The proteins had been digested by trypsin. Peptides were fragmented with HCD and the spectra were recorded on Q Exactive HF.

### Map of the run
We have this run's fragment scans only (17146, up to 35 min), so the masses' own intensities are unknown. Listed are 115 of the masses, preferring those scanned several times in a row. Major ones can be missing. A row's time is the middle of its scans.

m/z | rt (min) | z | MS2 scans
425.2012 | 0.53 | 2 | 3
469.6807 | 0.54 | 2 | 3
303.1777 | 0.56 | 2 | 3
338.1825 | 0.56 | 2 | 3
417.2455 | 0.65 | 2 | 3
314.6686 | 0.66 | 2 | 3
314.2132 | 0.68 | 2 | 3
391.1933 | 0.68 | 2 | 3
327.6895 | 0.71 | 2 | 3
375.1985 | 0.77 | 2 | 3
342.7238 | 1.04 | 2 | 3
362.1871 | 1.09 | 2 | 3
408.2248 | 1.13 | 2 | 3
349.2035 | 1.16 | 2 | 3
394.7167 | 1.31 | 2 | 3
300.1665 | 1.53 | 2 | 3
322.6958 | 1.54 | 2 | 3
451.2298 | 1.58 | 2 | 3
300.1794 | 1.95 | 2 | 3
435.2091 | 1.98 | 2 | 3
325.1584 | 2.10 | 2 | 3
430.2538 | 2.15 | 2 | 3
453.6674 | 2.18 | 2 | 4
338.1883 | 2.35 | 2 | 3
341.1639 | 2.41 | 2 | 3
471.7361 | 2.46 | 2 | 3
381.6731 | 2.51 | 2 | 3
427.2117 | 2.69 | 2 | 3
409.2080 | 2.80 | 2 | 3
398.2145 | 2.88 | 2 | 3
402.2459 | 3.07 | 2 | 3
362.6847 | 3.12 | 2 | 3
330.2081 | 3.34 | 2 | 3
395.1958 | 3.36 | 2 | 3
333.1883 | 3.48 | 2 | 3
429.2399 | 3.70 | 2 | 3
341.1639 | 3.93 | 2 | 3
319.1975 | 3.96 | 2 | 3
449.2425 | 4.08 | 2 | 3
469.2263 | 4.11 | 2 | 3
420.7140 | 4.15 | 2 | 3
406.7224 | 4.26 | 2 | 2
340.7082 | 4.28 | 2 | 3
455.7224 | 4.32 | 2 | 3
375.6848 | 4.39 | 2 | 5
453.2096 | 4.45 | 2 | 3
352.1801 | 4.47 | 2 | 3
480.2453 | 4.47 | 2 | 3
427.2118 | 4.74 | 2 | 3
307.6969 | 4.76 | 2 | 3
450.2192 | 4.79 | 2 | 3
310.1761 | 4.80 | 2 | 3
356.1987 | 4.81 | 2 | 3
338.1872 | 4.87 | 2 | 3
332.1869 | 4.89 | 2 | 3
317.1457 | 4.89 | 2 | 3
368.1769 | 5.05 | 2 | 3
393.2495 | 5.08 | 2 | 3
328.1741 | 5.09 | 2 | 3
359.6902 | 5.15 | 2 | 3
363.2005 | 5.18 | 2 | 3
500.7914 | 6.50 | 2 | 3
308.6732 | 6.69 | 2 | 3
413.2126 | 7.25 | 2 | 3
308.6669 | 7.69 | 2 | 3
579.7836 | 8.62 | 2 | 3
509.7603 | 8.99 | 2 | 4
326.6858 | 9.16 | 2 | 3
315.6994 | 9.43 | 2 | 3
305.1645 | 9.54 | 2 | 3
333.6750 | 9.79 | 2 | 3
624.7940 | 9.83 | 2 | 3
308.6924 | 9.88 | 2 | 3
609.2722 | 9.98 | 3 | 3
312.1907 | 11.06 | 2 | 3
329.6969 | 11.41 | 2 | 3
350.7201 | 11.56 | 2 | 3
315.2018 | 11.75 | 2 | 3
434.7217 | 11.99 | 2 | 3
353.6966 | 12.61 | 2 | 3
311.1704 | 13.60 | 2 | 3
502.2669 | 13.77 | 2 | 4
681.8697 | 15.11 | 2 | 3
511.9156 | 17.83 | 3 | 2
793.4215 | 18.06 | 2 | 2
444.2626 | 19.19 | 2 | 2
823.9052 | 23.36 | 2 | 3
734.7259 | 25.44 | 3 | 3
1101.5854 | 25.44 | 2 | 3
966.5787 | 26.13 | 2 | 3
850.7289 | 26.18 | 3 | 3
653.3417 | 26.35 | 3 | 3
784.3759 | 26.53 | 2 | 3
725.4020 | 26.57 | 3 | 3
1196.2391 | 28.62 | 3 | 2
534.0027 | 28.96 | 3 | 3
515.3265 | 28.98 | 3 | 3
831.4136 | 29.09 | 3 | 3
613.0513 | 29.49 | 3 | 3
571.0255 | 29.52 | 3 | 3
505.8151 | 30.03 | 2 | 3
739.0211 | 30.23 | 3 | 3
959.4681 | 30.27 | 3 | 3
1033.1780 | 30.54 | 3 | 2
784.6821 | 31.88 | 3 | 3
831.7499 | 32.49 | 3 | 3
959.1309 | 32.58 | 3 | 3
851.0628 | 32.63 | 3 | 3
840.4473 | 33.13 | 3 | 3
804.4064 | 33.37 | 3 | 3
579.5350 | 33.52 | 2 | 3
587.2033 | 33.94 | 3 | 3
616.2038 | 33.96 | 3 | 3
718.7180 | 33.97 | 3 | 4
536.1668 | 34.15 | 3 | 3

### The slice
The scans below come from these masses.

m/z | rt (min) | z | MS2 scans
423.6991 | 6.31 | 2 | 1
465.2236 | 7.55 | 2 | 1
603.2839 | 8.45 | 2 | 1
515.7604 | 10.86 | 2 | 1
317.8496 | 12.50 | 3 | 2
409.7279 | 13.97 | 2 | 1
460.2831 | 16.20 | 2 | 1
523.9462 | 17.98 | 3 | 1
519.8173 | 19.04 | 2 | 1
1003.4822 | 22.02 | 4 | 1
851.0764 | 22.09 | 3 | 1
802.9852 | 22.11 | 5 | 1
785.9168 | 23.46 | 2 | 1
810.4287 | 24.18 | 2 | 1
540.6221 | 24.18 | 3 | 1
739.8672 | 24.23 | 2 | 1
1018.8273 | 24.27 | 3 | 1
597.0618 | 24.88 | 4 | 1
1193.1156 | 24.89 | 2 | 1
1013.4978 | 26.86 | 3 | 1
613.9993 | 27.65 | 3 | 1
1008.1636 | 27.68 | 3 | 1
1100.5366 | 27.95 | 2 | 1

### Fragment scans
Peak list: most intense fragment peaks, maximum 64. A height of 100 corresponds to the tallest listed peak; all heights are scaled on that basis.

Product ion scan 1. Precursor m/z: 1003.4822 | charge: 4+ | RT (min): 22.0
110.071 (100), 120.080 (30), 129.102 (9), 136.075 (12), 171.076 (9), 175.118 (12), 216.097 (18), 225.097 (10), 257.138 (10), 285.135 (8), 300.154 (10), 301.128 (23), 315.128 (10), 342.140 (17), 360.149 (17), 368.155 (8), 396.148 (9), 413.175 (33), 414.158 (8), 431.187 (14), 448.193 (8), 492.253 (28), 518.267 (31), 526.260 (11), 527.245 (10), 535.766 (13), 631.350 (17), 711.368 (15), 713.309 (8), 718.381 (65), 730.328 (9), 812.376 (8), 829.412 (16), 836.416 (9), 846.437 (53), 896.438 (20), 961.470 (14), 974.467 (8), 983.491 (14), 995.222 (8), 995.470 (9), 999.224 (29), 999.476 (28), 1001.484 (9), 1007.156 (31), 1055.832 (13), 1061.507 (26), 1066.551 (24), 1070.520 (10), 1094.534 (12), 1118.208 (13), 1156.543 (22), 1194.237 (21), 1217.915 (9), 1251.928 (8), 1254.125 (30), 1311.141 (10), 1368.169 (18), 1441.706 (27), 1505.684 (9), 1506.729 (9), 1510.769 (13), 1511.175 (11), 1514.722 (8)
Interpreted peaks:
ion	m/z
y(1) +R	175.118
y(5)	518.267
y(6) +L	631.350
y(7) +S	718.381
y(8) +Q	846.437
y(9) +H	983.491
y(9)^2	492.253
y(10) +S	1070.520
y(10)^2	535.766
y(17)^2	896.438
y(20)^2 +AIR	1066.551
y(20)^3	711.368
y(23)^2 +PYD	1254.125
y(23)^3	836.416
y(24)^2 +N	1311.141
y(25)^2 +N	1368.169
y(26)^2 +F	1441.706
y(26)^3	961.470
y(27)^3 +H	1007.156
y(28)^3 +Y	1061.507
y(29)^3 +V	1094.534
y(30)^3 +A	1118.208
y(31)^3 +D	1156.543
y(32)^3 +L	1194.237
y(33)^3 +A	1217.915
b(4)	360.149
b(5) +A	431.187
b(8) +LDA	730.328
b(9) +V	829.412
b(28)^2	1514.722
b(29)^3 +H	1055.832
b(4)-H2O	342.140
b(5)-H2O	413.175
b(5)-NH3	414.158
b(6)-H2O	526.260
b(6)-NH3	527.245
b(8)-NH3	713.309
b(9)-NH3	812.376
b(10)-H2O	974.467
b(28)-H2O^2	1505.684
prec-NH3^4	999.224
internal-NT	216.097
internal-SH	225.097
internal-HF-CO	257.138
internal-HF	285.135
internal-ALD	300.154
internal-YH	301.128
internal-YHF	448.193
imm. H	110.071
imm. F	120.080
imm. Y	136.075
prec-NH3^4 iso1	999.476
Leading candidate: GSNTALDAVYHFNNPYDAIRPYVSAGFSHQSLGQTGR (very high)

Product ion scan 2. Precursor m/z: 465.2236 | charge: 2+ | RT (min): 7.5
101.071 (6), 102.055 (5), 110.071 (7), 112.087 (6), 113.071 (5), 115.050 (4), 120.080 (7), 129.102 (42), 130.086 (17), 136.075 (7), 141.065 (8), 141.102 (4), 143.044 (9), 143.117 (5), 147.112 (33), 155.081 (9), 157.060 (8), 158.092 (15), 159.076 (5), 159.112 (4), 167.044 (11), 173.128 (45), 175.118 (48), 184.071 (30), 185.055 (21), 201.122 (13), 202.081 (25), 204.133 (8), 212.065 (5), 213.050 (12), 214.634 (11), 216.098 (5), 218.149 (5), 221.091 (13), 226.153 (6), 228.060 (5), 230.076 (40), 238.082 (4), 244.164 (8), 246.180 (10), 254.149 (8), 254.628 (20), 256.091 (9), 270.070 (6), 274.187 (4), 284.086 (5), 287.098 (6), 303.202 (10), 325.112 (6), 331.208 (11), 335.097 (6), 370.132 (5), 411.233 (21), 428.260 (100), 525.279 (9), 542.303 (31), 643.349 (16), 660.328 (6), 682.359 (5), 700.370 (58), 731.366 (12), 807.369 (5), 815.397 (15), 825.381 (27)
Interpreted peaks:
ion	m/z
y(1) +R	175.118
y(2) +V	274.187
y(3) +G	331.208
y(4) +P	428.260
y(4)^2	214.634
y(5) +N	542.303
y(6) +T	643.349
y(7) +G	700.370
y(8) +D	815.397
b(2) +ND	230.076
b(3) +G	287.098
y(1)-NH3	158.092
y(4)-NH3	411.233
y(5)-NH3	525.279
y(7)-H2O	682.359
b(2)-H2O	212.065
b(2)-NH3	213.050
b(3)-NH3	270.070
b(4)-H2O	370.132
a(2)	202.081
internal-GT-H2O	141.065
internal-PG	155.081
internal-GT	159.076
internal-TN	216.098
internal-PGV	254.149
imm. R-NH3	112.087
Leading candidate: NDGTNPGVR (very high)

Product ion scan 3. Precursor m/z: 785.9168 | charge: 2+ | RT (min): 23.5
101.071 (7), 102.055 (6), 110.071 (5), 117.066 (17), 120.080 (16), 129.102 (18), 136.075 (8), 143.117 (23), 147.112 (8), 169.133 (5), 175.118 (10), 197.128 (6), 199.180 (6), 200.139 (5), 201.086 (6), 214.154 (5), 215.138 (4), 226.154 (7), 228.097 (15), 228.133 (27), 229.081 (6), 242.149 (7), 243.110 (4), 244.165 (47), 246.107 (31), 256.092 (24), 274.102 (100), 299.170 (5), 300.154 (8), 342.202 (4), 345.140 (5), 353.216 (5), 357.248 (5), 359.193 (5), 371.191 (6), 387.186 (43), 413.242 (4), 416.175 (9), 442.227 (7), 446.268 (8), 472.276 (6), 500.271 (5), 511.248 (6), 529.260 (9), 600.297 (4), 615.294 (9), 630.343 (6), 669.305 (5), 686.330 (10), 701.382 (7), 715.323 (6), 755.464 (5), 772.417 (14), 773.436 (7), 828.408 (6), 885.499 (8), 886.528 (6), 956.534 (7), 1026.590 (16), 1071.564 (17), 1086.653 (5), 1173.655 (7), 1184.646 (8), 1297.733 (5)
Interpreted peaks:
ion	m/z
y(1) +K	147.112
y(2) +P	244.165
y(3) +I	357.248
y(4) +D	472.276
y(6) +SA	630.343
y(7) +A	701.382
y(8) +A	772.417
y(9) +I	885.499
y(10) +A	956.534
y(11) +D	1071.564
y(12) +I	1184.646
y(13) +L	1297.733
b(2) +(+57.02)-SE	274.102
b(3) +L	387.186
b(4) +I	500.271
b(5) +D	615.294
b(6) +A	686.330
y(1)-H2O	129.102
y(2)-H2O	226.154
b(2)-H2O	256.092
a(1)	117.066
a(2)	246.107
a(3)	359.193
internal-IDA	300.154
internal-LID	342.202
internal-ASAD	345.140
internal-DAIA	371.191
imm. E	102.055
Leading candidate: (+57.02)-SELIDAIAASADIPK (moderate)

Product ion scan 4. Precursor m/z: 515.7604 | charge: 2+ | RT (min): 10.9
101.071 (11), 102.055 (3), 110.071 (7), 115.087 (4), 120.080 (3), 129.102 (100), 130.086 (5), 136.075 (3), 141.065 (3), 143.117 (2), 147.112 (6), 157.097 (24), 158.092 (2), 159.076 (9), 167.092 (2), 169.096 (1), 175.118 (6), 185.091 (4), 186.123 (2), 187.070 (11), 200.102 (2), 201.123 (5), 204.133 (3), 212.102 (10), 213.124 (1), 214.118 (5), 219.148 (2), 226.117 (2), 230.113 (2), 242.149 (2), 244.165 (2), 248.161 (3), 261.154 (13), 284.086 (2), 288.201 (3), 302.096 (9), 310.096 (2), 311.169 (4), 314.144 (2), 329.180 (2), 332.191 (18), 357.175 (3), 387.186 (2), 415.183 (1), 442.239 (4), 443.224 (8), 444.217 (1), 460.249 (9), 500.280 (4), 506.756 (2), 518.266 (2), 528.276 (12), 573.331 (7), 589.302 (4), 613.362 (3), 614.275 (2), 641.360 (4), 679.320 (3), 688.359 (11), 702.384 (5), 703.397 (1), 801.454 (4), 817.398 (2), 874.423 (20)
Interpreted peaks:
ion	m/z
y(1) +K	147.112
y(2) +G	204.133
y(3) +G	261.154
y(4) +A	332.191
y(5) +Q	460.249
y(6) +I	573.331
y(7) +D	688.359
y(8) +E	817.398
y(9) +G	874.423
b(2) +GV	157.097
b(3) +G	214.118
y(1)-NH3	130.086
y(5)-NH3	443.224
a(2)	129.102
a(3)	186.123
prec-H2O^2	506.756
internal-GE-CO	159.076
internal-GE	187.070
internal-QA	200.102
internal-IQ	242.149
internal-GED-H2O	284.086
internal-GED	302.096
internal-QAGG	314.144
internal-DIQ	357.175
internal-GEDI	415.183
imm. Q	101.071
imm. E	102.055
Leading candidate: GVGEDIQAGGK (very high)

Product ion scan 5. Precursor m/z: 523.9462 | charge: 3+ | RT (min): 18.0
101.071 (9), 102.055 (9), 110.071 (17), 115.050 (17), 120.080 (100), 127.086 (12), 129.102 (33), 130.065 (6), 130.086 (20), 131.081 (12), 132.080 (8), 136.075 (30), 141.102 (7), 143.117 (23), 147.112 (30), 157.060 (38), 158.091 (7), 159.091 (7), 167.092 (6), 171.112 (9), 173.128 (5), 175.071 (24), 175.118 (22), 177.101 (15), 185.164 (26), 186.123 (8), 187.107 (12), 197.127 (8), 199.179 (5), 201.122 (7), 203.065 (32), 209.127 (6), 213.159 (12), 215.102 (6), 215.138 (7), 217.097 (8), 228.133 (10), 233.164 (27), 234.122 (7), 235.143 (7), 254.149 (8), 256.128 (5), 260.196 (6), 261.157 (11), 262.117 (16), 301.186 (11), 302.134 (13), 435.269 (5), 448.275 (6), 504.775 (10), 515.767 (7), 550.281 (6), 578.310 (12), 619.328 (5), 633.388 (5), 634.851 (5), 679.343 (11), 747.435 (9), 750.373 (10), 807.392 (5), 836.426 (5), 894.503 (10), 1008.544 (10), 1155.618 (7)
Interpreted peaks:
ion	m/z
y(1) +K	147.112
y(2) +L	260.196
y(4) +ST	448.275
y(5) +K(+57.02)	633.388
y(6) +N	747.435
y(7) +F	894.503
y(8) +N	1008.544
y(8)^2	504.775
y(9) +F	1155.618
y(9)^2	578.310
y(10)^2 +L	634.851
b(2) +SD	203.065
b(3) +V	302.134
y(1)-H2O	129.102
y(1)-NH3	130.086
a(2)	175.071
imm. F	120.080
Leading candidate: SDVLFNFNK(+57.02)STLK (high)

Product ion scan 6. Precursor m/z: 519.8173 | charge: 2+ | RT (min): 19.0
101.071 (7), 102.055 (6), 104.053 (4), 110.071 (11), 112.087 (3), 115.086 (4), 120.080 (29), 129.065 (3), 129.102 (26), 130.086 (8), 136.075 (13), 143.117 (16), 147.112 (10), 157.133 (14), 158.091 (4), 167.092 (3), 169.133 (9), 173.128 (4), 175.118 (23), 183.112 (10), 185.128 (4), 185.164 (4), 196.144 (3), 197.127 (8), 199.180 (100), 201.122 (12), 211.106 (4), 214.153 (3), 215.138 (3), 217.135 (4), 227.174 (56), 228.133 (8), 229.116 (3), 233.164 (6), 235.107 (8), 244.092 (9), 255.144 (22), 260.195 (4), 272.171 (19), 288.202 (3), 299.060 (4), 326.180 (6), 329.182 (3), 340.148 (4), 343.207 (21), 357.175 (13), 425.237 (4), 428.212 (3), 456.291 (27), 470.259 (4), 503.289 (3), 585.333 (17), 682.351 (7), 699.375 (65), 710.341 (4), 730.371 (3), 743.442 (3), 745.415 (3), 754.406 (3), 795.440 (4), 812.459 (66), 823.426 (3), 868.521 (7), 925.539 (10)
Interpreted peaks:
ion	m/z
y(1) +R	175.118
y(2) +P	272.171
y(3) +A	343.207
y(4) +L	456.291
y(5) +E	585.333
y(6) +N	699.375
y(7) +I	812.459
y(8) +L	925.539
b(2) +LL	227.174
y(1)-NH3	158.091
y(2)-NH3	255.144
y(3)-NH3	326.180
y(6)-NH3	682.351
y(7)-NH3	795.440
a(2)	199.180
internal-LA-CO	157.133
internal-LA	185.128
internal-IN	228.133
internal-NE	244.092
internal-INE	357.175
internal-NELA	428.212
internal-LINE	470.259
imm. E	102.055
imm. R-NH3	112.087
Leading candidate: LLINELAPR (very high)

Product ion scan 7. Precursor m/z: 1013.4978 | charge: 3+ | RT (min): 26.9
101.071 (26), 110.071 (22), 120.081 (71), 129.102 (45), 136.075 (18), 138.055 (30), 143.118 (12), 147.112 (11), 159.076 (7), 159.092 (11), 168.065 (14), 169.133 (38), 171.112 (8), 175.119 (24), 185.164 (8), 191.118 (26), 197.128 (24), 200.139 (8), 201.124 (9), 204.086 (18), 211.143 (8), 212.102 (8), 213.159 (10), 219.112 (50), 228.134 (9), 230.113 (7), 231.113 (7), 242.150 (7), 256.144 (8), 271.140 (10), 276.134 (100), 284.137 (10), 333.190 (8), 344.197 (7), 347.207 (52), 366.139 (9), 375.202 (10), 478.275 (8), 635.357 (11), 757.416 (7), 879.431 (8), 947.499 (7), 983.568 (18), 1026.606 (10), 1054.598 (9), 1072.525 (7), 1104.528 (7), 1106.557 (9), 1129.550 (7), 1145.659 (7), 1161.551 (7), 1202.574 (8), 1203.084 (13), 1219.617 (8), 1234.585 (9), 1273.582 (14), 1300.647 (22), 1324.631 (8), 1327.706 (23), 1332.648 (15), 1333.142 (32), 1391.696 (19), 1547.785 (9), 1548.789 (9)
Interpreted peaks:
ion	m/z
y(1) +R	175.119
y(3)^2 +TM(+15.99)	212.102
y(5) +VL	635.357
y(12)	1391.696
y(21)^2	1234.585
y(23)^2 +PV	1332.648
b(2) +FA	219.112
b(3) +G	276.134
b(4) +V	375.202
b(22)^2	1202.574
y(7)-CH4SO	757.416
y(12)-CH4SO	1327.706
y(23)-CH4SO^2	1300.647
a(2)	191.118
a(4)	347.207
internal-AGV	228.134
internal-PVF	344.197
imm. Q	101.071
imm. H	110.071
imm. F	120.081
imm. Y	136.075
b(22)^2 iso1	1203.084
y(23)^2 iso1	1333.142
Leading candidate: FAGVPVFNGLTDEYHPTQMIADVLTM(+15.99)R (moderate); or FAGVPVFNGLTDEYHPTQM(+15.99)IADVLTMR (very low)

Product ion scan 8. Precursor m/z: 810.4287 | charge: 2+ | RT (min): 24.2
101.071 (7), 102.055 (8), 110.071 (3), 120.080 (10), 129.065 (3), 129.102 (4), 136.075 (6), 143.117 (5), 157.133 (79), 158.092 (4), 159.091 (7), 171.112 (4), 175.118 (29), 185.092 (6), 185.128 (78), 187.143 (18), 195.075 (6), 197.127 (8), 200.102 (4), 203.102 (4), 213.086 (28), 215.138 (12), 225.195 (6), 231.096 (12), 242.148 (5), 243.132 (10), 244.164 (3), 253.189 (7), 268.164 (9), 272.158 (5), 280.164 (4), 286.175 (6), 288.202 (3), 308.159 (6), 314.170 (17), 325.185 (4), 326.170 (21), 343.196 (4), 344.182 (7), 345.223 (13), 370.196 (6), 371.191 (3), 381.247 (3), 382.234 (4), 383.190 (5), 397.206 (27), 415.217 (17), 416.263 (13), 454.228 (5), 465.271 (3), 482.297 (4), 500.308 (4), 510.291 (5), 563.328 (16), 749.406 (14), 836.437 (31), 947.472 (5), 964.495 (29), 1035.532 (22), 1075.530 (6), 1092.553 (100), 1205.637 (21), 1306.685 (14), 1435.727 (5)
Interpreted peaks:
ion	m/z
y(1) +R	175.118
y(2) +L	288.202
y(3) +G	345.223
y(4) +A	416.263
y(5) +F	563.328
y(6) +W	749.406
y(7) +S	836.437
y(8) +Q	964.495
y(9) +A	1035.532
y(10) +G	1092.553
y(11) +L	1205.637
y(12) +T	1306.685
y(13) +E	1435.727
b(2) +AL	185.128
b(3) +E	314.170
b(4) +T	415.217
y(1)-NH3	158.092
y(8)-NH3	947.472
y(10)-NH3	1075.530
b(4)-H2O	397.206
b(5)-H2O	510.291
a(2)	157.133
a(3)	286.175
internal-GA	129.065
internal-LG-CO	143.117
internal-LG	171.112
internal-TL-CO	187.143
internal-TL-H2O	197.127
internal-AQ	200.102
internal-ET-CO	203.102
internal-ET-H2O	213.086
internal-TL	215.138
internal-ET	231.096
internal-LGA	242.148
internal-LE	243.132
internal-TLG	272.158
internal-LET-H2O	326.170
internal-TLGA	343.196
internal-LET	344.182
imm. Q	101.071
imm. E	102.055
imm. F	120.080
imm. W	159.091
Leading candidate: ALETLGAQSWFAGLR (very high)

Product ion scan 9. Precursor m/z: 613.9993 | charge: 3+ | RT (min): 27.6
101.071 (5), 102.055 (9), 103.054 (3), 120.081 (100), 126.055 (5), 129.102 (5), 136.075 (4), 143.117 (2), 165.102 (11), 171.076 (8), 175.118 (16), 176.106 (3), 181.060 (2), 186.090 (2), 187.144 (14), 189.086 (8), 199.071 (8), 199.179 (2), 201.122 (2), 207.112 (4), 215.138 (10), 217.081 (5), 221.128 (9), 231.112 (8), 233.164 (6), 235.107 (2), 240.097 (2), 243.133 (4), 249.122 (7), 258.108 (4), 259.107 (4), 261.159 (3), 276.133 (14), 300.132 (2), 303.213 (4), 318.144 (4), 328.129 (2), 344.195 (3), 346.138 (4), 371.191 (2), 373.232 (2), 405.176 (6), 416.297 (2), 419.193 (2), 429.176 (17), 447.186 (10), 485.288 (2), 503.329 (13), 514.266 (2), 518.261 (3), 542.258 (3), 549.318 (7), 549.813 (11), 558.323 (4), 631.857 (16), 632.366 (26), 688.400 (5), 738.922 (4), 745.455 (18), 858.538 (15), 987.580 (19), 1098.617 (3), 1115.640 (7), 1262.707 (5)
Interpreted peaks:
ion	m/z
y(1) +R	175.118
y(2) +K	303.213
y(3) +I	416.297
y(4) +S	503.329
y(5) +E	632.366
y(6) +L	745.455
y(6)^2	373.232
y(7) +L	858.538
y(8) +E	987.580
y(9) +Q	1115.640
y(9)^2	558.323
y(10) +F	1262.707
y(10)^2	631.857
y(11)^2 +L	688.400
y(12)^2 +T	738.922
b(2) +ES	217.081
y(8)-H2O^2	485.288
y(9)-NH3	1098.617
y(9)-H2O^2	549.318
y(9)-NH3^2	549.813
b(2)-H2O	199.071
b(3)-H2O	346.138
b(4)-H2O	447.186
a(1)	102.055
a(2)	189.086
internal-TL-CO	187.144
internal-SI	201.122
internal-SF-CO	207.112
internal-TL	215.138
internal-FT-CO	221.128
internal-FT-H2O	231.112
internal-LF-CO	233.164
internal-SF	235.107
internal-QE-H2O	240.097
internal-EL	243.133
internal-FT	249.122
internal-QE	258.108
internal-LF	261.159
internal-FQ	276.133
internal-QEL	371.191
internal-FQE	405.176
internal-LFQE	518.261
imm. Q	101.071
imm. F	120.081
Leading candidate: ESFTLFQELLESIKR (very high)

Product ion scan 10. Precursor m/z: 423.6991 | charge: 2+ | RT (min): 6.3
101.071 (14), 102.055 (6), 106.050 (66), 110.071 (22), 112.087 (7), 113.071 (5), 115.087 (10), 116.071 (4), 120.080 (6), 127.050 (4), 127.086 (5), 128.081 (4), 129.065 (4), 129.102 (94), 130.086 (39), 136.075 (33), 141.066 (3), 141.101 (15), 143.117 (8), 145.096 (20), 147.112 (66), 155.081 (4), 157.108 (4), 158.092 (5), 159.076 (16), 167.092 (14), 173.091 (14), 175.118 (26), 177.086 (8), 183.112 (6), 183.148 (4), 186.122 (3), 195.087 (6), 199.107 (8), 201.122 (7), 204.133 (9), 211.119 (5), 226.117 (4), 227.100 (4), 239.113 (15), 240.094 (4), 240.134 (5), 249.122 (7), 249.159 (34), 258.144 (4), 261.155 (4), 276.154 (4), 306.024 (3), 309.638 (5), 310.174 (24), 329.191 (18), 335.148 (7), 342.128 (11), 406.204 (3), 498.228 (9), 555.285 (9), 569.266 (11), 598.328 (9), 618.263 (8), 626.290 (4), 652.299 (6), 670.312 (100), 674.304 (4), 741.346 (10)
Interpreted peaks:
ion	m/z
y(1) +S	106.050
y(2) +A	177.086
y(6)	674.304
b(2) +TA	173.091
b(3) +R	329.191
b(5) +PE	555.285
b(6) +D	670.312
b(7) +A	741.346
y(2)-H2O	159.076
b(2)-H2O	155.081
b(6)-H2O	652.299
a(2)	145.096
internal-PED	342.128
internal-RPED	498.228
imm. E	102.055
imm. R-NH3	112.087
Leading candidate: TARPEDAS (very high)

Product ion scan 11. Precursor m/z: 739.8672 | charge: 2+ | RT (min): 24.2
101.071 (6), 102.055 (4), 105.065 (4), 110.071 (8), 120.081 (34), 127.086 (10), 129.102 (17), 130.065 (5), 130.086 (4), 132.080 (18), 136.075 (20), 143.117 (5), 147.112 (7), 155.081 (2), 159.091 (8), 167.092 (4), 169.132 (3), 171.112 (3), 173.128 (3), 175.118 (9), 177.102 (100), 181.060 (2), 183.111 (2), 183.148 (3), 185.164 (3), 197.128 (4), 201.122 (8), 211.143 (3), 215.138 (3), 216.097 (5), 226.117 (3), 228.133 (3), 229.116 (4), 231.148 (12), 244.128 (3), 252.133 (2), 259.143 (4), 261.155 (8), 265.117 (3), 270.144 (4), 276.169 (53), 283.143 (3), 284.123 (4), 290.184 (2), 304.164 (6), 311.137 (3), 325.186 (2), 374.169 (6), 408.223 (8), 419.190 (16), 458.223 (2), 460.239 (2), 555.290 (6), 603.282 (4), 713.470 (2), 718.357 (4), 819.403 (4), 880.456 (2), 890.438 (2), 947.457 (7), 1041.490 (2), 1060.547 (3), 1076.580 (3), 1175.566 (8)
Interpreted peaks:
ion	m/z
y(1) +K	147.112
y(2) +N	261.155
y(3) +F	408.223
y(4) +F	555.290
y(5) +Y	718.357
y(6) +T	819.403
y(7) +A	890.438
y(8) +G	947.457
y(9) +L	1060.547
y(10) +D	1175.566
b(2) +(+57.02)-FV	304.164
b(3) +D	419.190
y(1)-H2O	129.102
y(1)-NH3	130.086
y(2)-NH3	244.128
a(1)	177.102
a(2)	276.169
internal-LG-CO	143.117
internal-LG	171.112
internal-DL-CO	201.122
internal-DL	229.116
internal-TY	265.117
internal-YF-CO	283.143
internal-YF	311.137
imm. F	120.081
imm. Y	136.075
Leading candidate: (+57.02)-FVDLGATYFFNK (moderate)

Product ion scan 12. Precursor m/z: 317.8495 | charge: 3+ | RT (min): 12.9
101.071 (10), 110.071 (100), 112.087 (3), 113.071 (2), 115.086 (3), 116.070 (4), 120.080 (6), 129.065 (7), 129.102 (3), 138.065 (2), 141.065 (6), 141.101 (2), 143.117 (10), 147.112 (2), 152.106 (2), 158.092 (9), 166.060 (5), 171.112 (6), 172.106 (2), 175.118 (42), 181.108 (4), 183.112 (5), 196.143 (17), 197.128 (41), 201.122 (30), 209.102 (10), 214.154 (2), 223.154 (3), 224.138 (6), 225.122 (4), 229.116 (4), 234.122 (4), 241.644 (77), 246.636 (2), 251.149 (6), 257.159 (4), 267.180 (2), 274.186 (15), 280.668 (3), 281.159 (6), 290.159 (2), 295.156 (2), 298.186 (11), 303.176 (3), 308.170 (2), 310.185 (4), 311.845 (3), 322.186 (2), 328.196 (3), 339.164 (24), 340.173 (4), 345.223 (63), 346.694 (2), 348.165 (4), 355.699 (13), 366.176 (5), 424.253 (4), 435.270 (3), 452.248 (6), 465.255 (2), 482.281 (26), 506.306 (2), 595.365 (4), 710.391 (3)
Interpreted peaks:
ion	m/z
y(1) +R	175.118
y(2) +V	274.186
y(3) +A	345.223
y(4) +H	482.281
y(4)^2	241.644
y(5) +L	595.365
y(5)^2	298.186
y(6) +D	710.391
y(6)^2	355.699
y(1)-NH3	158.092
y(2)-NH3	257.159
y(3)-NH3	328.196
y(4)-NH3	465.255
y(6)-H2O^2	346.694
b(2)-H2O	224.138
b(2)-NH3	225.122
b(3)-H2O	339.164
b(4)-H2O	452.248
b(5)-H2O^2	295.156
a(1)	101.071
a(2)	214.154
prec-H2O^3	311.845
internal-AV-CO	143.117
internal-AV	171.112
internal-HA-CO	181.108
internal-LD-CO	201.122
internal-HA	209.102
internal-LH-CO	223.154
internal-LD	229.116
internal-LH	251.149
internal-HAV	308.170
internal-LHA	322.186
internal-DLH	366.176
imm. H	110.071
imm. R-NH3	112.087
Leading candidate: QLDLHAVR (very high)

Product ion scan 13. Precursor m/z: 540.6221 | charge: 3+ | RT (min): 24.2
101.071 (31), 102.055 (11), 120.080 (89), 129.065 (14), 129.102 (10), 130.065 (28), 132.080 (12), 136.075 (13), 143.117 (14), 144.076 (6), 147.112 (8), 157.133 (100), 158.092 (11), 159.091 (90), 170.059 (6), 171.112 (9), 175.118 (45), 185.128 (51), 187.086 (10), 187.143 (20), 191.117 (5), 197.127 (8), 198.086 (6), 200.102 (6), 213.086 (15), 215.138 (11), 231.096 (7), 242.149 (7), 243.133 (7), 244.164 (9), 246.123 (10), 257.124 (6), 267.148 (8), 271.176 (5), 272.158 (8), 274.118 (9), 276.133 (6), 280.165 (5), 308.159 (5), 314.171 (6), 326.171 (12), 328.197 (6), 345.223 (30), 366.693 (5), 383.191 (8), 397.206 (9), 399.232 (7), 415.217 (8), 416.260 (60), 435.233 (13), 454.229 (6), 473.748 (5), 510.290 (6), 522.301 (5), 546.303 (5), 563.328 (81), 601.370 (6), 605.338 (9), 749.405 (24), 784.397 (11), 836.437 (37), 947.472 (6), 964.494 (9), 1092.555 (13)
Same neutral mass as scan 8, at another charge and at about the same time. Recurring here: that scan's y(1), y(3), y(4), y(5), y(6), y(7), y(8) and y(10).
Interpreted peaks:
ion	m/z
y(1) +R	175.118
y(3) +GL	345.223
y(4) +A	416.260
y(5) +F	563.328
y(6) +W	749.405
y(7) +S	836.437
y(8) +Q	964.494
y(10) +GA	1092.555
b(2) +AL	185.128
b(3) +E	314.171
b(4) +T	415.217
y(1)-NH3	158.092
y(2)-NH3	271.176
y(3)-NH3	328.197
y(4)-NH3	399.232
y(5)-NH3	546.303
y(6)-NH3^2	366.693
y(8)-NH3	947.472
y(8)-H2O^2	473.748
b(4)-H2O	397.206
b(5)-H2O	510.290
a(2)	157.133
internal-GA	129.065
internal-LG-CO	143.117
internal-LG	171.112
internal-TL-CO	187.143
internal-TL-H2O	197.127
internal-AQ	200.102
internal-ET-H2O	213.086
internal-TL	215.138
internal-ET	231.096
internal-LGA	242.149
internal-LE	243.133
internal-SW-CO	246.123
internal-GAQ	257.124
internal-TLG	272.158
internal-SW	274.118
internal-FAG	276.133
imm. Q	101.071
imm. E	102.055
imm. F	120.080
imm. W	159.091
Leading candidate: ALETLGAQSWFAGLR (very high)

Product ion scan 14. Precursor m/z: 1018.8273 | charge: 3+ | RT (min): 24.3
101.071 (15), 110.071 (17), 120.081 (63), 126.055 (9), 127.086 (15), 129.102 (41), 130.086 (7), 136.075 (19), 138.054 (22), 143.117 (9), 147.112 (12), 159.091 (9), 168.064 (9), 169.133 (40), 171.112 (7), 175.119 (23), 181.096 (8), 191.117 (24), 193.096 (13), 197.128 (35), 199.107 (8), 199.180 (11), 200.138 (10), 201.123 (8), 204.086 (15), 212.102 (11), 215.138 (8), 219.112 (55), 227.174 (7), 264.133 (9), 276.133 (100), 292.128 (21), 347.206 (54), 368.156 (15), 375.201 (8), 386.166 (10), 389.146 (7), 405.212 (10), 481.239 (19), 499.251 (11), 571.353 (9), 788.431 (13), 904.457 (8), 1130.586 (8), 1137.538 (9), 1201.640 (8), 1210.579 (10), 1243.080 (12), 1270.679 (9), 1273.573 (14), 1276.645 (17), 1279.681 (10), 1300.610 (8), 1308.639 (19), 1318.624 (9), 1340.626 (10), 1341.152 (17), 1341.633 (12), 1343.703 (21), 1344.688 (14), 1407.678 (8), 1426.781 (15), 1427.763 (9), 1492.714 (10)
Interpreted peaks:
ion	m/z
y(1) +R	175.119
y(3)^2 +TM(+15.99)	212.102
y(12)	1407.678
y(23)^2	1340.626
b(2) +FA	219.112
b(3) +G	276.133
b(4) +V	375.201
b(22)^2	1210.579
y(5)-CH4SO	571.353
y(23)-CH4SO^2	1308.639
b(14)-H2O	1492.714
a(2)	191.117
a(4)	347.206
imm. Q	101.071
imm. H	110.071
imm. F	120.081
imm. Y	136.075
Leading candidate: FAGVPVFNGLTDEYHPTQM(+15.99)IADVLTM(+15.99)R (high)

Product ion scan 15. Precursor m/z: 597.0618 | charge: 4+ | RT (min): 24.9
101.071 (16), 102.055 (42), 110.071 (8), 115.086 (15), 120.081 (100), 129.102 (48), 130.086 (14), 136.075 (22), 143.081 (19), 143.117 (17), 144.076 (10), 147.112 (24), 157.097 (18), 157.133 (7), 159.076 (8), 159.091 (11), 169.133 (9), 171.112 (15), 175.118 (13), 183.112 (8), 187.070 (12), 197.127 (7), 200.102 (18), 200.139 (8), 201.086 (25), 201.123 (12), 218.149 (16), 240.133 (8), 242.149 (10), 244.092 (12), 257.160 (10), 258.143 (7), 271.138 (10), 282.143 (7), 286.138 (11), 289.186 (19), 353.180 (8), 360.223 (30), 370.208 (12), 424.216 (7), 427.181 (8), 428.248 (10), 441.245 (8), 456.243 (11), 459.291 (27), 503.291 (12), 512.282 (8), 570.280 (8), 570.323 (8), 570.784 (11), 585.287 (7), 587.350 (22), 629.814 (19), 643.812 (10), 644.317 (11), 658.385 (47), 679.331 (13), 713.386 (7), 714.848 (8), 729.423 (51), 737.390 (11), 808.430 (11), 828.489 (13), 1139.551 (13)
Interpreted peaks:
ion	m/z
y(1) +K	147.112
y(2) +A	218.149
y(3) +A	289.186
y(4) +A	360.223
y(5) +V	459.291
y(6) +Q	587.350
y(7) +A	658.385
y(8) +A	729.423
y(9) +V	828.489
b(2) +VG	157.097
b(3) +E	286.138
b(5) +GI	456.243
b(6) +E	585.287
b(7) +K	713.386
b(11)	1139.551
b(11)^2	570.280
b(12)^2 +F	643.812
b(13)^2 +A	679.331
b(14)^2 +A	714.848
y(1)-NH3	130.086
y(2)-H2O	200.139
y(2)-NH3	201.123
y(6)-NH3	570.323
a(2)	129.102
a(3)	258.143
a(5)	428.248
internal-AA-CO	115.086
internal-AA	143.081
internal-GI-CO	143.117
internal-GE-CO	159.076
internal-PV-CO	169.133
internal-GI	171.112
internal-GE	187.070
internal-PV	197.127
internal-AQ	200.102
internal-AE	201.086
internal-VAA	242.149
internal-GEG	244.092
internal-AAQ	271.138
internal-VAAQ	370.208
internal-PVDD	427.181
imm. Q	101.071
imm. E	102.055
imm. F	120.081
b(11)^2 iso1	570.784
b(12)^2 iso1	644.317
Leading candidate: VGEGIEKPVDDFAAEVAAQVAAAK (very high)

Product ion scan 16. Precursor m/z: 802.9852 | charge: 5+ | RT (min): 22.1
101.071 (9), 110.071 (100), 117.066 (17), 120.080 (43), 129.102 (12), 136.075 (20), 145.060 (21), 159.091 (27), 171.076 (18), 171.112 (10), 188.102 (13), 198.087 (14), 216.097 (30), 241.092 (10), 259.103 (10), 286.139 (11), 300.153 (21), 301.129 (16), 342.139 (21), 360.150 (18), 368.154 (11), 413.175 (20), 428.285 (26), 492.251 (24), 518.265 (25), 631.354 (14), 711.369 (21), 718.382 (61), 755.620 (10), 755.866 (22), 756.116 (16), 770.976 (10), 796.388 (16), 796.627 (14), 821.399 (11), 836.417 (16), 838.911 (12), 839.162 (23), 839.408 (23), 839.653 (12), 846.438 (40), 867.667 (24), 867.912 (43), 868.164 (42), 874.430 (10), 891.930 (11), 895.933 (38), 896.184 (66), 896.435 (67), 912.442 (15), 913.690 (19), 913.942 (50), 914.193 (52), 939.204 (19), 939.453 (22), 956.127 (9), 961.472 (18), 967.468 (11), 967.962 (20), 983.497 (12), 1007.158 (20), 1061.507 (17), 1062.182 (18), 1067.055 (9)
The same neutral mass as scan 1, at another charge and at about the same time. Shared peaks include scan 1's y(9), y(9)^2, y(17)^2, y(20)^3, y(23)^3, y(26)^3, y(27)^3 and y(28)^3.
Interpreted peaks:
ion	m/z
y(5)	518.265
y(6) +L	631.354
y(7) +S	718.382
y(8) +Q	846.438
y(9) +H	983.497
y(9)^2	492.251
y(17)^2	896.435
y(20)^3 +AIR	711.369
y(23)^3 +PYD	836.417
y(24)^3 +N	874.430
y(25)^3 +N	912.442
y(26)^3 +F	961.472
y(27)^3 +H	1007.158
y(28)^3 +Y	1061.507
b(2) +GS	145.060
b(3) +N	259.103
b(4) +T	360.150
y(16)-H2O^2	838.911
b(3)-H2O	241.092
b(4)-H2O	342.139
b(5)-H2O	413.175
a(2)	117.066
internal-AV	171.112
internal-NT-CO	188.102
internal-NT-H2O	198.087
internal-NT	216.097
internal-DAV	286.139
internal-ALD	300.153
internal-YH	301.129
imm. Q	101.071
imm. H	110.071
imm. F	120.080
imm. Y	136.075
y(16)-H2O^2 iso1	839.408
Leading candidate: GSNTALDAVYHFNNPYDAIRPYVSAGFSHQSLGQTGR (high)

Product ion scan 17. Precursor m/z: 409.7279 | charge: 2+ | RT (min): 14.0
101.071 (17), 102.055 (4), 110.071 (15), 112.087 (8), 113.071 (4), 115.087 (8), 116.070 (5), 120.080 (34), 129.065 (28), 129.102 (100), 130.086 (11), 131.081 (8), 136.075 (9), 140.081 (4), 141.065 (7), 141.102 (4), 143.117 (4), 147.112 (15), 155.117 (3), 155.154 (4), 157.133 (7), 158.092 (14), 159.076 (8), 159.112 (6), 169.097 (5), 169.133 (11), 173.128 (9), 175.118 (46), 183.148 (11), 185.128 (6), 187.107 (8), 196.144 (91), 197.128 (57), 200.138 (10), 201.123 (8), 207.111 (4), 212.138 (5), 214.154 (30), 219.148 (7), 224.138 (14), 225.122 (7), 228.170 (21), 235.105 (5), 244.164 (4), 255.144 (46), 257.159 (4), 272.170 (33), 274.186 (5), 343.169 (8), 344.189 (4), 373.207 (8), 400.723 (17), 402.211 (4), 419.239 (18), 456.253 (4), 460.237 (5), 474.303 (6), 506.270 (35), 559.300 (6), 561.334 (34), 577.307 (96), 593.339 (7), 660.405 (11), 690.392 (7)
Interpreted peaks:
ion	m/z
y(1) +R	175.118
y(2) +P	272.170
y(3) +F	419.239
y(4) +S	506.270
y(5) +A	577.307
y(6) +I	690.392
y(1)-NH3	158.092
y(2)-NH3	255.144
y(3)-NH3	402.211
y(5)-H2O	559.300
b(2)-H2O	224.138
b(2)-NH3	225.122
a(1)	101.071
a(2)	214.154
prec-H2O^2	400.723
internal-AS-CO	131.081
internal-AS-H2O	141.065
internal-IA-CO	157.133
internal-AS	159.076
internal-IA	185.128
internal-SF-CO	207.111
internal-SF	235.105
imm. R-NH3	112.087
imm. F	120.080
Leading candidate: QIASFPR (very high)

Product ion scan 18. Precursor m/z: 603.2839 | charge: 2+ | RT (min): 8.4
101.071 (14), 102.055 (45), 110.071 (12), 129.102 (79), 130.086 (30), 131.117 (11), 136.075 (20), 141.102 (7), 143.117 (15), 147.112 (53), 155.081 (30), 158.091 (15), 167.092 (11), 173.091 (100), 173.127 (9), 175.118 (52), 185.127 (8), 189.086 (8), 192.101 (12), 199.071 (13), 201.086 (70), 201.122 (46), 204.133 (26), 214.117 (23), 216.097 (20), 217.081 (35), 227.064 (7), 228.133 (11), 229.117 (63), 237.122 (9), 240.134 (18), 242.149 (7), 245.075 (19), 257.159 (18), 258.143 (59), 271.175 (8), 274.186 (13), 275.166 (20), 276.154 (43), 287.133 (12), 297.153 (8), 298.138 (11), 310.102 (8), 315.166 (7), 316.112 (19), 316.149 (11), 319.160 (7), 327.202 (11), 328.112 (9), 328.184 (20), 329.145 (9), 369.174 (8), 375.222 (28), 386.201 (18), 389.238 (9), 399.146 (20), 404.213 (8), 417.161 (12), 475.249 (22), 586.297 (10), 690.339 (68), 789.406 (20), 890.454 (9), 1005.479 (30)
Interpreted peaks:
ion	m/z
y(1) +K	147.112
y(3) +EQ	404.213
y(4) +A	475.249
y(6) +SQ	690.339
y(7) +V	789.406
y(8) +T	890.454
y(9) +D	1005.479
b(2) +AE	201.086
b(3) +D	316.112
b(4) +T	417.161
y(1)-H2O	129.102
y(1)-NH3	130.086
y(2)-H2O	257.159
y(2)-NH3	258.143
y(3)-H2O	386.201
b(4)-H2O	399.146
a(2)	173.091
internal-SQA	287.133
internal-VSQ-H2O	297.153
internal-DTV-H2O	298.138
internal-VSQ	315.166
internal-DTV	316.149
internal-QAE	329.145
imm. Q	101.071
imm. E	102.055
Leading candidate: AEDTVSQAEQK (very high)

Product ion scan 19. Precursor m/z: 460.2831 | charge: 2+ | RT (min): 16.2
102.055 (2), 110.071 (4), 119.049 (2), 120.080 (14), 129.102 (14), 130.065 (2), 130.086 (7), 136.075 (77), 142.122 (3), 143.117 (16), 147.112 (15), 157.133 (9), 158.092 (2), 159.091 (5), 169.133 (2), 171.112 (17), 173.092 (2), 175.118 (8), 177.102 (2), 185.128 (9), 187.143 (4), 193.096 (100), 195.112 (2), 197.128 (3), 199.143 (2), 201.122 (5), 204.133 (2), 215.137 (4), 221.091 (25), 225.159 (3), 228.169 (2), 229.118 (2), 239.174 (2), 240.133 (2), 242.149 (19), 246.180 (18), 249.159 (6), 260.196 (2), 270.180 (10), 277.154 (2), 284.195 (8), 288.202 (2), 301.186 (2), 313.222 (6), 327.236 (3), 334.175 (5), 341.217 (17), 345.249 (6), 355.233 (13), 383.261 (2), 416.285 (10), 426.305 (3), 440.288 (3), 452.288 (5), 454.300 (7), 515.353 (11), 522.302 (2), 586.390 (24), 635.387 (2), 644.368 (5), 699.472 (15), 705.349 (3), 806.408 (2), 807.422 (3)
Interpreted peaks:
ion	m/z
y(1) +K	147.112
y(2) +V	246.180
y(3) +V	345.249
y(4) +A	416.285
y(5) +V	515.353
y(6) +A	586.390
y(7) +L	699.472
b(2) +GY	221.091
b(3) +L	334.175
y(1)-H2O	129.102
y(1)-NH3	130.086
y(2)-H2O	228.169
y(3)-H2O	327.236
a(2)	193.096
internal-AV-CO	143.117
internal-LA-CO	157.133
internal-AV	171.112
internal-LA	185.128
internal-VV	199.143
internal-AVA	242.149
internal-YL-CO	249.159
internal-VAV	270.180
internal-YL	277.154
internal-LAV	284.195
internal-AVAV	341.217
internal-LAVA	355.233
imm. Y	136.075
Leading candidate: GYLAVAVVK (very high)

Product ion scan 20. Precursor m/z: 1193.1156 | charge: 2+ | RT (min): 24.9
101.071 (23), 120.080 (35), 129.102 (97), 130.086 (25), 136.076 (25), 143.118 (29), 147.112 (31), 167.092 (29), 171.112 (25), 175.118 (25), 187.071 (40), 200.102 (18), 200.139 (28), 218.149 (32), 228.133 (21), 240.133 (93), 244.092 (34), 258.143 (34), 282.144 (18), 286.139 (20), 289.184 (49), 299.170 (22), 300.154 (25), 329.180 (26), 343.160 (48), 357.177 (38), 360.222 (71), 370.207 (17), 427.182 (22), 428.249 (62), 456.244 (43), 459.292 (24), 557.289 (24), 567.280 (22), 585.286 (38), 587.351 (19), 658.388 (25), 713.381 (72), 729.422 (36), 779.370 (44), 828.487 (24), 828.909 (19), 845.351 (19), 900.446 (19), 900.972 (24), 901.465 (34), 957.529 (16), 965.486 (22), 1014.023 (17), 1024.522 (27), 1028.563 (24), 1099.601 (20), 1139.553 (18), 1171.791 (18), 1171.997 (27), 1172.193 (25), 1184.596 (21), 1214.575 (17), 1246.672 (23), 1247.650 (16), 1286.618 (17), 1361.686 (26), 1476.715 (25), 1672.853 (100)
Same neutral mass as scan 15, in a different charge state and at about the same time. Shared peaks include scan 15's y(2), y(3), y(4), y(5), y(6), y(7), y(8) and y(9).
Interpreted peaks:
ion	m/z
y(1) +K	147.112
y(2) +A	218.149
y(3) +A	289.184
y(4) +A	360.222
y(5) +V	459.292
y(6) +Q	587.351
y(7) +A	658.388
y(8) +A	729.422
y(9) +V	828.487
y(10) +E	957.529
y(11) +A	1028.563
y(12) +A	1099.601
y(13) +F	1246.672
y(14) +D	1361.686
y(15) +D	1476.715
y(17) +PV	1672.853
y(18)^2 +K	900.972
y(19)^2 +E	965.486
b(3) +VGE	286.139
b(4) +G	343.160
b(5) +I	456.244
b(6) +E	585.286
b(7) +K	713.381
b(10) +PVD	1024.522
b(11) +D	1139.553
b(12) +F	1286.618
b(15)^2 +AAE	779.370
b(16)^2 +V	828.909
y(1)-NH3	130.086
y(2)-H2O	200.139
b(6)-H2O	567.280
a(2)	129.102
a(3)	258.143
a(5)	428.249
a(6)	557.289
prec-NH3^2	1184.596
internal-GI-CO	143.118
internal-GI	171.112
internal-GE	187.071
internal-AQ	200.102
internal-QV	228.133
internal-GEG	244.092
internal-EGI-H2O	282.144
internal-AQV	299.170
internal-EGI	300.154
internal-GEGI	357.177
internal-VAAQ	370.207
internal-PVDD	427.182
imm. Q	101.071
imm. F	120.080
y(18)^2 iso1	901.465
Leading candidate: VGEGIEKPVDDFAAEVAAQVAAAK (very high)

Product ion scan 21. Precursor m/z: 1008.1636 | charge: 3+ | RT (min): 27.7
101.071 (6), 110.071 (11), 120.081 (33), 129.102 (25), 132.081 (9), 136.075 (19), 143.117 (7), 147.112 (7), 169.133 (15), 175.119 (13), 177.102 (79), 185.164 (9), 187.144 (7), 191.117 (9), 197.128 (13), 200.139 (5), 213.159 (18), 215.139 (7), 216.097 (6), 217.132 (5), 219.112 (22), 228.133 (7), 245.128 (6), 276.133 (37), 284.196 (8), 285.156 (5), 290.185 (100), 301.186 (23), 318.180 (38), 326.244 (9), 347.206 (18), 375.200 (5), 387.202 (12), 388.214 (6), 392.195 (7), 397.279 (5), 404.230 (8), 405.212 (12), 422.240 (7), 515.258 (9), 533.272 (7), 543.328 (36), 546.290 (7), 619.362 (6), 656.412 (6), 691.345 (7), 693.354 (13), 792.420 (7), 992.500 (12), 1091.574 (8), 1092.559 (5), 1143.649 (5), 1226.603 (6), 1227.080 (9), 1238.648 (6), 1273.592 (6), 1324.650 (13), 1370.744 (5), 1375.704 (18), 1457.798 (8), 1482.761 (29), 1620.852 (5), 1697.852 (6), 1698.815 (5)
Compared with scan 14, the neutral mass is about 31.99 Da lighter. Recurring here: that scan's b(2), b(3), b(4) and y(1). Shifted by that mass, divided by the ion's charge: scan 14's y(12) to 1375.704, y(23)^2 to 1324.650.
Interpreted peaks:
ion	m/z
y(1) +R	175.119
y(5)	619.362
y(12)	1375.704
y(21)^2	1226.603
y(23)^2 +PV	1324.650
b(2) +FA	219.112
b(3) +G	276.133
b(4) +V	375.200
a(2)	191.117
a(4)	347.206
internal-AGV	228.133
internal-NGL	285.156
internal-PVFNG	515.258
imm. Q	101.071
imm. H	110.071
imm. F	120.081
imm. Y	136.075
Leading candidate: FAGVPVFNGLTDEYHPTQMIADVLTMR (high)
Probable co-eluting peptide: IVLAYSGGLDTSAIIPWLK (2+), giving y(1) 147.112, b(2) 213.159, b(3) 326.244, b(4) 397.279, y(4) 543.328, y(5) 656.412, y(14) 1457.798, y(15) 1620.852

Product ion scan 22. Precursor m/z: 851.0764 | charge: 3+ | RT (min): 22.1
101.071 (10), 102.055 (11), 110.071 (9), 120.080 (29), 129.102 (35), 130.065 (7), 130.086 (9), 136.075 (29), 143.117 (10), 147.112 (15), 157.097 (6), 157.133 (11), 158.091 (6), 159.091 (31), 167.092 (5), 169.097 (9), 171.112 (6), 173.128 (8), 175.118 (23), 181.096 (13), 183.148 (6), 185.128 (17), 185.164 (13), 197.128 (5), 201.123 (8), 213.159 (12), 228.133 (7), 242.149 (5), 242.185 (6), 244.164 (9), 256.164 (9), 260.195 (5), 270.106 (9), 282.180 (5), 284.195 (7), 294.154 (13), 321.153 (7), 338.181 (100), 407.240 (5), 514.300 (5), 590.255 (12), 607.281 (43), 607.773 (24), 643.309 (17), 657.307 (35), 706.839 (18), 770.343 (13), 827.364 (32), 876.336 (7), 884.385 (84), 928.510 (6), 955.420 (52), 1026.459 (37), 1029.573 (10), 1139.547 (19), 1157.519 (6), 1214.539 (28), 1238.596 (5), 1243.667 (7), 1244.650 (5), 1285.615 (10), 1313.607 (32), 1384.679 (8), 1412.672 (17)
Interpreted peaks:
ion	m/z
y(1) +R	175.118
y(2) +Y	338.181
y(5) +PGD	607.281
y(6) +Y	770.343
y(7) +G	827.364
y(8) +G	884.385
y(9) +A	955.420
y(10) +A	1026.459
y(11) +L	1139.547
b(7)	876.336
b(10) +PAL	1157.519
b(11) +G	1214.539
b(11)^2	607.773
b(12) +V	1313.607
b(12)^2	657.307
b(13) +V	1412.672
b(13)^2	706.839
y(1)-NH3	158.091
y(2)-NH3	321.153
y(5)-NH3	590.255
a(12)	1285.615
a(13)	1384.679
internal-GV-CO	129.102
internal-LG-CO	143.117
internal-GV	157.097
internal-AL-CO	157.133
internal-PA	169.097
internal-LG	171.112
internal-AL	185.128
internal-VL-CO	185.164
internal-VL	213.159
internal-ALG	242.149
internal-GVV	256.164
internal-PGD	270.106
internal-PAL	282.180
internal-VLA	284.195
imm. E	102.055
imm. Y	136.075
imm. W	159.091
Leading candidate: SSDWDERPALGVVLAAGGYPGDYR (very high)

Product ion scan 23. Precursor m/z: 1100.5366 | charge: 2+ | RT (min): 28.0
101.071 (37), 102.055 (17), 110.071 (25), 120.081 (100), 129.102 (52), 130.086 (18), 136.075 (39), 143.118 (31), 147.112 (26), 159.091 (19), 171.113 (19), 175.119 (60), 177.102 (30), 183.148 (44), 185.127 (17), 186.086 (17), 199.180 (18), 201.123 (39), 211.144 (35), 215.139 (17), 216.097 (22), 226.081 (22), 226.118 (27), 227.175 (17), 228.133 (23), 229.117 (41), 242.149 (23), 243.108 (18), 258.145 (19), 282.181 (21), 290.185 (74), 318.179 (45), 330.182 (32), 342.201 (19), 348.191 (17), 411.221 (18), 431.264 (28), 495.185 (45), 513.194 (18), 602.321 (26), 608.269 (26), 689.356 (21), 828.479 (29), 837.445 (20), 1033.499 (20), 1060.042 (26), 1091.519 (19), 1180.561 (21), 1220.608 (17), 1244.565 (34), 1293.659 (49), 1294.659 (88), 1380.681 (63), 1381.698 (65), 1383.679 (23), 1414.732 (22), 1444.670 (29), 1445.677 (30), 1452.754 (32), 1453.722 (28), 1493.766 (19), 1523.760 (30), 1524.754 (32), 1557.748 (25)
Interpreted peaks:
ion	m/z
y(1) +R	175.119
y(6)	602.321
y(7) +S	689.356
y(11)	1244.565
y(13) +SL	1444.670
y(14) +L	1557.748
b(2) +QN	243.108
y(10)-CH4SO	1033.499
y(11)-CH4SO	1180.561
y(12)-CH4SO	1293.659
y(13)-CH4SO	1380.681
y(14)-CH4SO	1493.766
b(2)-NH3	226.081
b(5)-NH3	513.194
a(1)	101.071
prec-H2O^2	1091.519
internal-GGA	186.086
internal-GAL	242.149
internal-SLF-H2O	330.182
internal-SLF	348.191
imm. E	102.055
imm. F	120.081
y(13) iso1	1445.677
Leading candidate: QNEGTILSLFNM(+15.99)FSGGALER (high)

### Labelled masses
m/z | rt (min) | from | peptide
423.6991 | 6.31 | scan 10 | TARPEDAS
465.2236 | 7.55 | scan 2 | NDGTNPGVR
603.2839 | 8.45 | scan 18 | AEDTVSQAEQK
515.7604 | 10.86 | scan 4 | GVGEDIQAGGK
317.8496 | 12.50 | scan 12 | QLDLHAVR
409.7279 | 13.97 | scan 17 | QIASFPR
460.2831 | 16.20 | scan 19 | GYLAVAVVK
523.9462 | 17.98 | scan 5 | SDVLFNFNK(+57.02)STLK
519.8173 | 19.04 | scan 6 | LLINELAPR
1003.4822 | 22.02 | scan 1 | GSNTALDAVYHFNNPYDAIRPYVSAGFSHQSLGQTGR
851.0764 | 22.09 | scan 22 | SSDWDERPALGVVLAAGGYPGDYR
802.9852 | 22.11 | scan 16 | GSNTALDAVYHFNNPYDAIRPYVSAGFSHQSLGQTGR
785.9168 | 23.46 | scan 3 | (+57.02)-SELIDAIAASADIPK (uncertain)
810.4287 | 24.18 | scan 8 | ALETLGAQSWFAGLR
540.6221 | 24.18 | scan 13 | ALETLGAQSWFAGLR
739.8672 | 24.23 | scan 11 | (+57.02)-FVDLGATYFFNK (uncertain)
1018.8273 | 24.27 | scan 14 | FAGVPVFNGLTDEYHPTQM(+15.99)IADVLTM(+15.99)R
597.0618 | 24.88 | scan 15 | VGEGIEKPVDDFAAEVAAQVAAAK
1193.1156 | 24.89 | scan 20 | VGEGIEKPVDDFAAEVAAQVAAAK
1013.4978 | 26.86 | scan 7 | FAGVPVFNGLTDEYHPTQMIADVLTM(+15.99)R (site uncertain)
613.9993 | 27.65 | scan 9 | ESFTLFQELLESIKR
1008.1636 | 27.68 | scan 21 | FAGVPVFNGLTDEYHPTQMIADVLTMR
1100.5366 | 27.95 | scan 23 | QNEGTILSLFNM(+15.99)FSGGALER